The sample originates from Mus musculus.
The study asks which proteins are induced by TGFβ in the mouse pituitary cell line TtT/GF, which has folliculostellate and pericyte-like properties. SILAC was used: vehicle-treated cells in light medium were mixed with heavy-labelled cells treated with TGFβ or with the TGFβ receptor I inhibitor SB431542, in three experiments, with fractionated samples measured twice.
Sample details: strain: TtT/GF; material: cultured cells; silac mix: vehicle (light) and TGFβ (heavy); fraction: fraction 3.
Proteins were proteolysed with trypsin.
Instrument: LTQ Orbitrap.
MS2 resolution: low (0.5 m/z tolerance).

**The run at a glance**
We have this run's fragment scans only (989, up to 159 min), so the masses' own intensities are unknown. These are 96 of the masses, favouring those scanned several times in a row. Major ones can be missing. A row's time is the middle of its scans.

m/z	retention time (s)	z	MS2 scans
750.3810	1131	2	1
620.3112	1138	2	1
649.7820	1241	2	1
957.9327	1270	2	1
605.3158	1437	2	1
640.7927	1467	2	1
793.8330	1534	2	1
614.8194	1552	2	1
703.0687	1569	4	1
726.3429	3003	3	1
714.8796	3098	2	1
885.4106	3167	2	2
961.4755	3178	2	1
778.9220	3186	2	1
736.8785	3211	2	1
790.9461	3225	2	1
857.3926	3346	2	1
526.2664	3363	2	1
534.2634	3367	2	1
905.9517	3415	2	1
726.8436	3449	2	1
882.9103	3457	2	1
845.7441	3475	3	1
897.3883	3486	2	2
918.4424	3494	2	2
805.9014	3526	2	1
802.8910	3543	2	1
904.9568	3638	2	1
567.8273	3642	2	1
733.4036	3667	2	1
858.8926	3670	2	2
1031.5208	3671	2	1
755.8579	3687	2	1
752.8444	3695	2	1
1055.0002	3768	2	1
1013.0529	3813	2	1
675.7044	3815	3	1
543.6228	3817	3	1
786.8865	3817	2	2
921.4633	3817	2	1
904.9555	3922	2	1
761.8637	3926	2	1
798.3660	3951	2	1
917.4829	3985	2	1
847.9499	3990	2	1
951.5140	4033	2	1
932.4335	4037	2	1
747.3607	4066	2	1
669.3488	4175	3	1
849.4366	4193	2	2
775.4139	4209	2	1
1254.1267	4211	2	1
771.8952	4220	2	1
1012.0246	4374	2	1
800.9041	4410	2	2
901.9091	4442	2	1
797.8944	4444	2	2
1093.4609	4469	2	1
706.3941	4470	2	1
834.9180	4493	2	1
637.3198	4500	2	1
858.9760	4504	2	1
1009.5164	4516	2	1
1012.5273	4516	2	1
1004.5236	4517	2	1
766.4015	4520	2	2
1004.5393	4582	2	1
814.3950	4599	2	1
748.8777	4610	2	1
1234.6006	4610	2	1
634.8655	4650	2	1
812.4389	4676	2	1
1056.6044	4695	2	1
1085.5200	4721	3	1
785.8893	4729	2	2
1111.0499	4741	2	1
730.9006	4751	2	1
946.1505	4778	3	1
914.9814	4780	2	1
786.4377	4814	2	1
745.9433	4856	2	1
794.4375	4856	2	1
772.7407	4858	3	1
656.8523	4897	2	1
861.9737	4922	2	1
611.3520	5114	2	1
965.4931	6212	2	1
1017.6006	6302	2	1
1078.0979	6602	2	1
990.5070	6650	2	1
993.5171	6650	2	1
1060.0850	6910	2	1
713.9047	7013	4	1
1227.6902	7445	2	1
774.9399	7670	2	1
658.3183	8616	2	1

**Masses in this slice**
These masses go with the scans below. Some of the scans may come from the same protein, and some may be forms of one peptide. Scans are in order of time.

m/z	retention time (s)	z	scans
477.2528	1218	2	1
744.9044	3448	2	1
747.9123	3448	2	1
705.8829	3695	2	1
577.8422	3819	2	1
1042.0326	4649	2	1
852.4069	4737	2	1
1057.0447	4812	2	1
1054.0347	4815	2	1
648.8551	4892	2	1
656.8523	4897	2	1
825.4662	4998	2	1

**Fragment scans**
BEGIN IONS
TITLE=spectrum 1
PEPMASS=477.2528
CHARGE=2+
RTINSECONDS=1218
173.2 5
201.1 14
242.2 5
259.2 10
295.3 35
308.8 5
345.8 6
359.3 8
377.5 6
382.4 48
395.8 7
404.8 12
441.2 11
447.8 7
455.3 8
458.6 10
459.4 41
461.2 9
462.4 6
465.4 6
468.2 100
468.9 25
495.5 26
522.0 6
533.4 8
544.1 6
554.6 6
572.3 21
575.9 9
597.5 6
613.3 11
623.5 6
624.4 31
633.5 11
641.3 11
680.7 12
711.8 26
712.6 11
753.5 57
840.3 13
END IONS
Peak labels: 295.3 y3+ +GGR[Label:13C(6)] | 382.4 y4+ +S | 495.5 y5+ +L | 624.4 y6+ +E | 753.5 y7+ +E | 377.5 y7++ | 840.3 y8+ +S | 201.1 b2+ +LS | 459.4 b4+ +EE | 572.3 b5+ +L | 441.2 b4-H2O+ | 554.6 b5-H2O+ | 173.2 a2+ | 468.2 parent-H2O++
Proposed peptide: LSEELSGGR[Label:13C(6)] [99%]
From: Actin-related protein 3 (Actr3, Q99JY9)

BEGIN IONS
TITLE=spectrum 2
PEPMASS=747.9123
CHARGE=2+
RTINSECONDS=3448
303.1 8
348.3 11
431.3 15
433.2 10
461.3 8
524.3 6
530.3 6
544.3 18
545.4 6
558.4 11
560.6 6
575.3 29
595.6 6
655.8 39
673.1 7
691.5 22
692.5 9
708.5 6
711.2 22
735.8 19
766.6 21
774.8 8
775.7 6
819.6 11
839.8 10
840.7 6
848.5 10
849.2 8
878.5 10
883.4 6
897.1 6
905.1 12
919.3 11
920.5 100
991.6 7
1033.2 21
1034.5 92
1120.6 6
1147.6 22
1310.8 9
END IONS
Peak labels: 524.3 y4+ | 708.5 y6+ +LA | 920.5 y8+ +PD | 1034.5 y9+ +N | 1147.6 y10+ +I | 1310.8 y11+ +Y | 655.8 y11++ | 348.3 b3+ +LAY | 461.3 b4+ +I | 575.3 b5+ +N | 558.4 b5-NH3+ | 883.4 b8-NH3+ | 433.2 a4+ | 691.5 y12++ or y6-NH3+
Proposed peptide: LAYINPDLALEEK[Label:13C(6)] [99%]
From: Stress-induced-phosphoprotein 1 (Stip1, Q60864)

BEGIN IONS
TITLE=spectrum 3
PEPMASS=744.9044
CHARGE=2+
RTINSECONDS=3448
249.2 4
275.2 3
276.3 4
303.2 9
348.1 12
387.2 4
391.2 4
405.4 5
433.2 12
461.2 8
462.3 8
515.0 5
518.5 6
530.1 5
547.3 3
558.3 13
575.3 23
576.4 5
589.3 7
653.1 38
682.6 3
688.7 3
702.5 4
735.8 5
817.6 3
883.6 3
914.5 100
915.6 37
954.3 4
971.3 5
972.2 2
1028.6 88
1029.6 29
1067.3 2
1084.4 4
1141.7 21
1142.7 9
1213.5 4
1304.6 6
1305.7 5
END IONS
Compared with scan 2, the neutral mass is about 6.02 Da lighter. Recurring here: scan 2's b3+, b4+ and b5+. Shifted by that mass: scan 2's y4+ to 518.5, y6+ to 702.5, y8+ to 914.5, y9+ to 1028.6, y10+ to 1141.7.
Peak labels: 276.3 y2+ +EK | 405.4 y3+ +E | 518.5 y4+ +L | 589.3 y5+ +A | 702.5 y6+ +L | 817.6 y7+ +D | 914.5 y8+ +P | 1028.6 y9+ +N | 515.0 y9++ | 1141.7 y10+ +I | 1304.6 y11+ +Y | 653.1 y11++ | 348.1 b3+ +LAY | 461.2 b4+ +I | 575.3 b5+ +N | 1213.5 b11+ | 387.2 y3-H2O+ | 558.3 b5-NH3+ | 883.6 b8-NH3+ | 433.2 a4+ | 547.3 a5+ | 735.8 parent-H2O++ | 576.4 b5+ iso1 | 915.6 y8+ iso1 | 1029.6 y9+ iso1 | 1142.7 y10+ iso1 | 1305.7 y11+ iso1
Proposed peptide: LAYINPDLALEEK [99%]
From: Stress-induced-phosphoprotein 1 (Stip1, Q60864)

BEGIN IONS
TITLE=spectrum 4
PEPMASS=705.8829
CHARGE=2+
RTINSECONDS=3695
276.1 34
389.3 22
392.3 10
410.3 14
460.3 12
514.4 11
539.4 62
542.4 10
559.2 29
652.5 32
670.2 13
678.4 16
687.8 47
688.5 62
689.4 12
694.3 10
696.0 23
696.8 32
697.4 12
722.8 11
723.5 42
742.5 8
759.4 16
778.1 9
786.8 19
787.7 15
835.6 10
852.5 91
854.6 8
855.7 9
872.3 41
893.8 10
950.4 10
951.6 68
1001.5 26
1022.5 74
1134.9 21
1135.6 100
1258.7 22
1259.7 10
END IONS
Peak labels: no assignments
Proposed peptide: no reliable match

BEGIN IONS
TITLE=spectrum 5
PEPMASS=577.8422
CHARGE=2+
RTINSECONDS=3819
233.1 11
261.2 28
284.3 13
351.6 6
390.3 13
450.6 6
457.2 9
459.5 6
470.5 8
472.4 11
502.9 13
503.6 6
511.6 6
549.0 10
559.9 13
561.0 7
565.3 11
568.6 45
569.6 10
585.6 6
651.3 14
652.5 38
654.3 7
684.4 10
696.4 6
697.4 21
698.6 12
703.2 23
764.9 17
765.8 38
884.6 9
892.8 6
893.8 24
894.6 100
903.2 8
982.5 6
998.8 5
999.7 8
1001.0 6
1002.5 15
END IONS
Peak labels: 351.6 y3+ +VVK[Label:13C(6)] | 450.6 y4+ +V | 565.3 y5+ +D | 652.5 y6+ +S | 765.8 y7+ +I | 894.6 y8+ +E | 261.2 b2+ +LF | 390.3 b3+ +E | 503.6 b4+ +I | 1002.5 b9+ | 233.1 a2+ | 568.6 parent-H2O++
Proposed peptide: LFEISDVVVK[Label:13C(6)] [99%]
From: Phenylalanine--tRNA ligase beta subunit (Farsb, Q9WUA2)

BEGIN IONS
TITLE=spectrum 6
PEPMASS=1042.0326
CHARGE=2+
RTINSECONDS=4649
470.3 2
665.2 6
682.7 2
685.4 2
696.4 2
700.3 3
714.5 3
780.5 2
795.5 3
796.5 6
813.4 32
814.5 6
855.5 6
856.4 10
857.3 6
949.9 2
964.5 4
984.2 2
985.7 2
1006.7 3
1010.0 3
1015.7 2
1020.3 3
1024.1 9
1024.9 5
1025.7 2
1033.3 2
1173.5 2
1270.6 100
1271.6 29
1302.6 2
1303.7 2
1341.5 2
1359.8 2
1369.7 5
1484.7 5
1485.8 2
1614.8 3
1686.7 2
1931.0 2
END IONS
Peak labels: 1173.5 y11+ | 1270.6 y12+ +P | 1369.7 y13+ +V | 685.4 y13++ | 1484.7 y14+ +D | 856.4 y16++ +LL | 985.7 y18++ +MQ | 714.5 b6+ | 813.4 b7+ +V | 1931.0 b18+ | 696.4 b6-H2O+ | 795.5 b7-H2O+ | 796.5 b7-NH3+ | 814.5 b7+ iso1 | 1271.6 y12+ iso1 | 1485.8 y14+ iso1
Proposed peptide: IMQLLDVPPGEESGGYMIK[Label:13C(6)] [90%]
From: Phenylalanine--tRNA ligase beta subunit (Farsb, Q9WUA2)

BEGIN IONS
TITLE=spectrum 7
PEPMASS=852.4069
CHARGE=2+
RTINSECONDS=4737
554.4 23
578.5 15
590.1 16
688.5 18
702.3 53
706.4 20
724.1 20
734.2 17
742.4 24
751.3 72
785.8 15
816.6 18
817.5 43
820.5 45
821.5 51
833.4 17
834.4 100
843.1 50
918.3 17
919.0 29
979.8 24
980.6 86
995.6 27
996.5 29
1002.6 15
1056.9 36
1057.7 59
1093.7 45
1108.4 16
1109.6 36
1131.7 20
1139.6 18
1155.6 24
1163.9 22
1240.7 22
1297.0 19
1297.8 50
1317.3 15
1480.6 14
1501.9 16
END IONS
Peak labels: 702.3 y6+ | 817.5 y7+ +D | 980.6 y8+ +Y | 1093.7 y9+ +I | 1240.7 y10+ +M[Oxidation] | 1297.8 y11+ +G | 1501.9 y13+ +GF | 751.3 y13++ | 1002.6 b9+ | 1480.6 b13+ | 742.4 y13-H2O++ | 706.4 b7-H2O+ | 843.1 parent-H2O++
Proposed peptide: TTGFGM[Oxidation]IYDSLDYAK[Label:13C(6)] [90%]
From: Small ribosomal subunit protein eS24 (Rps24, P62849)

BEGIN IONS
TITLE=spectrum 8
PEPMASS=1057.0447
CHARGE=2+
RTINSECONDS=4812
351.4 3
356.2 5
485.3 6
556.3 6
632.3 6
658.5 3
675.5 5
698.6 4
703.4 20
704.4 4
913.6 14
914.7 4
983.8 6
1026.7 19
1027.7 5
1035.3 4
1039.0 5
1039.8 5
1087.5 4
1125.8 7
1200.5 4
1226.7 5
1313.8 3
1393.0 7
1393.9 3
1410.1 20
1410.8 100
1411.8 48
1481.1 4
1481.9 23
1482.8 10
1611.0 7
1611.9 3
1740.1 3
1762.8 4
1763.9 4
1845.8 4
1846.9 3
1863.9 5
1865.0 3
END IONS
Peak labels: 351.4 y3+ +TPK[Label:13C(6)] | 698.6 y6+ +SLF | 913.6 y8+ +SQ | 1026.7 y9+ +L | 1125.8 y10+ +V | 1226.7 y11+ +T | 1313.8 y12+ +S | 1410.8 y13+ +P | 1481.9 y14+ +A | 1611.0 y15+ +E | 1740.1 y16+ +E | 983.8 y18++ +PE | 632.3 b5+ | 703.4 b6+ +A | 1087.5 b10+ | 1200.5 b11+ +L | 1863.9 b17+ | 1393.0 y13-H2O+ | 356.2 b3-H2O+ | 485.3 b4-H2O+ | 1845.8 b17-H2O+ | 675.5 a6+ | 704.4 b6+ iso1 | 914.7 y8+ iso1 | 1027.7 y9+ iso1 | 1411.8 y13+ iso1 | 1482.8 y14+ iso1 | 1611.9 y15+ iso1 | 1865.0 b17+ iso1
Proposed peptide: FPEEEAPSTVLSQSLFTPK[Label:13C(6)] [99%]
From: Dolichyl-diphosphooligosaccharide--protein glycosyltransferase subunit 2 (Rpn2, Q9DBG6)

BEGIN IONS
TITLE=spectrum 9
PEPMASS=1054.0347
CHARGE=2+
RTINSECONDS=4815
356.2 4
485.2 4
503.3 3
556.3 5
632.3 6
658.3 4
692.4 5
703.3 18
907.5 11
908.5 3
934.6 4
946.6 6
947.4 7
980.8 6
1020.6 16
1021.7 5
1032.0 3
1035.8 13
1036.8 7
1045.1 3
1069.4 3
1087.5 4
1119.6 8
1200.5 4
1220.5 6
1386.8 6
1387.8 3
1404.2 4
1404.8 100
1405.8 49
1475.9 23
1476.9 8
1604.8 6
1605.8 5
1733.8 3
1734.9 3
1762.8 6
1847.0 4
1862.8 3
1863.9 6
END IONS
Compared with scan 8, this peptide measures about 6.02 Da lighter. Shared peaks include scan 8's b5+, b6+, b10+, b11+ and b17+. Shifted by that mass: scan 8's y6+ to 692.4, y8+ to 907.5, y9+ to 1020.6, y10+ to 1119.6, y13+ to 1404.8.
Peak labels: 692.4 y6+ | 907.5 y8+ +SQ | 1020.6 y9+ +L | 1119.6 y10+ +V | 1404.8 y13+ +PST | 1475.9 y14+ +A | 1604.8 y15+ +E | 1733.8 y16+ +E | 1862.8 y17+ +E | 503.3 b4+ | 632.3 b5+ +E | 703.3 b6+ +A | 1087.5 b10+ | 1200.5 b11+ +L | 1762.8 b16+ | 1863.9 b17+ +T | 1386.8 y13-H2O+ | 356.2 b3-H2O+ | 485.2 b4-H2O+ | 1069.4 b10-H2O+ | 1847.0 b17-NH3+ | 1045.1 parent-H2O++ | 908.5 y8+ iso1 | 1021.7 y9+ iso1 | 1405.8 y13+ iso1 | 1476.9 y14+ iso1 | 1605.8 y15+ iso1
Proposed peptide: FPEEEAPSTVLSQSLFTPK [99%]
From: Dolichyl-diphosphooligosaccharide--protein glycosyltransferase subunit 2 (Rpn2, Q9DBG6)

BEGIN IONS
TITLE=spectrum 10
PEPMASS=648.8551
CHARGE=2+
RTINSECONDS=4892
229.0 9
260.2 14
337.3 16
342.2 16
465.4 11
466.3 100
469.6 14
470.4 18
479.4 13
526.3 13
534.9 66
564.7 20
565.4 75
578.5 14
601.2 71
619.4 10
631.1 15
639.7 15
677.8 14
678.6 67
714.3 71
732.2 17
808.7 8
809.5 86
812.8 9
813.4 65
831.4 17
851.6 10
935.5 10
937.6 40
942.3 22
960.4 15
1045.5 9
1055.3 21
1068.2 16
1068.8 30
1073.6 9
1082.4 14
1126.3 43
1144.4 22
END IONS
Peak labels: 337.3 y3+ +LAK[Label:13C(6)] | 466.3 y4+ +E | 565.4 y5+ +V | 678.6 y6+ +L | 809.5 y7+ +M | 937.6 y8+ +Q | 469.6 y8++ | 1068.8 y9+ +M | 534.9 y9++ | 229.0 b2+ +EV | 619.4 b5+ +MQM | 732.2 b6+ +L | 831.4 b7+ +V | 960.4 b8+ +E | 1073.6 b9+ +L | 1144.4 b10+ +A | 342.2 b3-H2O+ | 470.4 b4-H2O+ | 601.2 b5-H2O+ | 714.3 b6-H2O+ | 813.4 b7-H2O+ | 1045.5 a9+ | 639.7 parent-H2O++
Proposed peptide: EVMQMLVELAK[Label:13C(6)] [99%]
From: Glucose-6-phosphate isomerase (Gpi, P06745)

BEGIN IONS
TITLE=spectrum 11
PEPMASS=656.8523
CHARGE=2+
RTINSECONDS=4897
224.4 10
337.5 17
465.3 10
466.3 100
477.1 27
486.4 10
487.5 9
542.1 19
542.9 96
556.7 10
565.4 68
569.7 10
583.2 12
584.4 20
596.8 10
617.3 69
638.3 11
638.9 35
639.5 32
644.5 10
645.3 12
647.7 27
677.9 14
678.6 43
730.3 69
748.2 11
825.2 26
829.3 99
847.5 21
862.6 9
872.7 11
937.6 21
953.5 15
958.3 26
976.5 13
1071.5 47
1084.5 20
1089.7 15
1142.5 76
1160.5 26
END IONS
Relative to scan 10, this peptide measures about 15.99 Da heavier. The peaks in common include that scan's y3+, y4+, y5+ and y6+. Shifted by that mass: scan 10's b6+ to 748.2, b7+ to 847.5, b8+ to 976.5, b9+ to 1089.7, b10+ to 1160.5.
Peak labels: 224.4 y2+ +AK[Label:13C(6)] | 337.5 y3+ +L | 466.3 y4+ +E | 565.4 y5+ +V | 678.6 y6+ +L | 953.5 y8+ +QM[Oxidation] | 1084.5 y9+ +M | 542.9 y9++ | 748.2 b6+ | 847.5 b7+ +V | 976.5 b8+ +E | 1089.7 b9+ +L | 1160.5 b10+ +A | 617.3 b5-H2O+ | 730.3 b6-H2O+ | 1071.5 b9-H2O+ | 647.7 parent-H2O++
Proposed peptide: EVMQM[Oxidation]LVELAK[Label:13C(6)] [95%] / EVM[Oxidation]QMLVELAK[Label:13C(6)] [5%]
Positional isomers that this scan does not fully resolve.
From: Glucose-6-phosphate isomerase (Gpi, P06745)

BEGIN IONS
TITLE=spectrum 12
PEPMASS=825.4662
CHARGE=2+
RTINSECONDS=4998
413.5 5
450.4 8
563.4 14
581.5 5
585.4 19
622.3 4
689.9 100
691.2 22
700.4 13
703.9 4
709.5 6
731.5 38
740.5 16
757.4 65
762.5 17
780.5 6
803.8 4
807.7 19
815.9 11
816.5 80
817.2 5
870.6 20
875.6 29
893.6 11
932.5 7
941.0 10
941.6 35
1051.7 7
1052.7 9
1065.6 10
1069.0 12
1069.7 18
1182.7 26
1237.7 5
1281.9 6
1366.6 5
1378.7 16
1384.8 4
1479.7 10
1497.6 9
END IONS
Peak labels: 413.5 y3+ +FIK[Label:13C(6)] | 585.4 y5+ +GD | 700.4 y6+ +D | 757.4 y7+ +G | 870.6 y8+ +L | 941.6 y9+ +A | 1069.7 y10+ +Q | 1182.7 y11+ +L | 1281.9 y12+ +V | 1378.7 y13+ +P | 689.9 y13++ | 581.5 b6+ | 709.5 b7+ +Q | 780.5 b8+ +A | 893.6 b9+ +L | 1065.6 b11+ +GD | 1237.7 b13+ +GD | 1384.8 b14+ +F | 1497.6 b15+ +I | 1051.7 y10-H2O+ | 1052.7 y10-NH3+ | 731.5 y14-H2O++ | 450.4 b5-H2O+ | 563.4 b6-H2O+ | 762.5 b8-H2O+ | 875.6 b9-H2O+ | 932.5 b10-H2O+ | 1366.6 b14-H2O+ | 740.5 y14++ or y7-NH3+ | 1479.7 y14+ or b15-H2O+ | 816.5 parent-H2O++
Proposed peptide: LGTPVLQALGDGDFIK[Label:13C(6)] [99%]
From: Phosphoenolpyruvate carboxykinase [GTP], mitochondrial (Pck2, Q8BH04)

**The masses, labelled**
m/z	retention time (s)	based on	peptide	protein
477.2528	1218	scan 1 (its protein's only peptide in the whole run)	LSEELSGGR[Label:13C(6)]	Actr3 (rests on one peptide)
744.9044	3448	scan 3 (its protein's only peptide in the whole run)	LAYINPDLALEEK	Stip1 (rests on one peptide)
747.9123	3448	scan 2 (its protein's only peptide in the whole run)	LAYINPDLALEEK[Label:13C(6)]	Stip1 (rests on one peptide)
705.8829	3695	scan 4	unknown	-
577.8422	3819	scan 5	LFEISDVVVK[Label:13C(6)]	Farsb
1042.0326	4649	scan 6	IMQLLDVPPGEESGGYMIK[Label:13C(6)]	Farsb
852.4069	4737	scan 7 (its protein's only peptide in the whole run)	TTGFGM[Oxidation]IYDSLDYAK[Label:13C(6)]	Rps24 (rests on one peptide)
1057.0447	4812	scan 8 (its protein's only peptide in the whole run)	FPEEEAPSTVLSQSLFTPK[Label:13C(6)]	Rpn2 (rests on one peptide)
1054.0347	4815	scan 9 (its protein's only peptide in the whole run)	FPEEEAPSTVLSQSLFTPK	Rpn2 (rests on one peptide)
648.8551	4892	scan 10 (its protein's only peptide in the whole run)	EVMQMLVELAK[Label:13C(6)]	Gpi (rests on one peptide)
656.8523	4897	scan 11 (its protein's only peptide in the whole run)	EVMQM[Oxidation]LVELAK[Label:13C(6)] (site uncertain)	Gpi (rests on one peptide)
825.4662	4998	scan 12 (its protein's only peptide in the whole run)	LGTPVLQALGDGDFIK[Label:13C(6)]	Pck2 (rests on one peptide)

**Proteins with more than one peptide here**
- Scans 5 and 6: 2 peptides of Phenylalanine--tRNA ligase beta subunit (Farsb, Q9WUA2). These scans cover residues 474-483 and 518-536 of its 589 residues.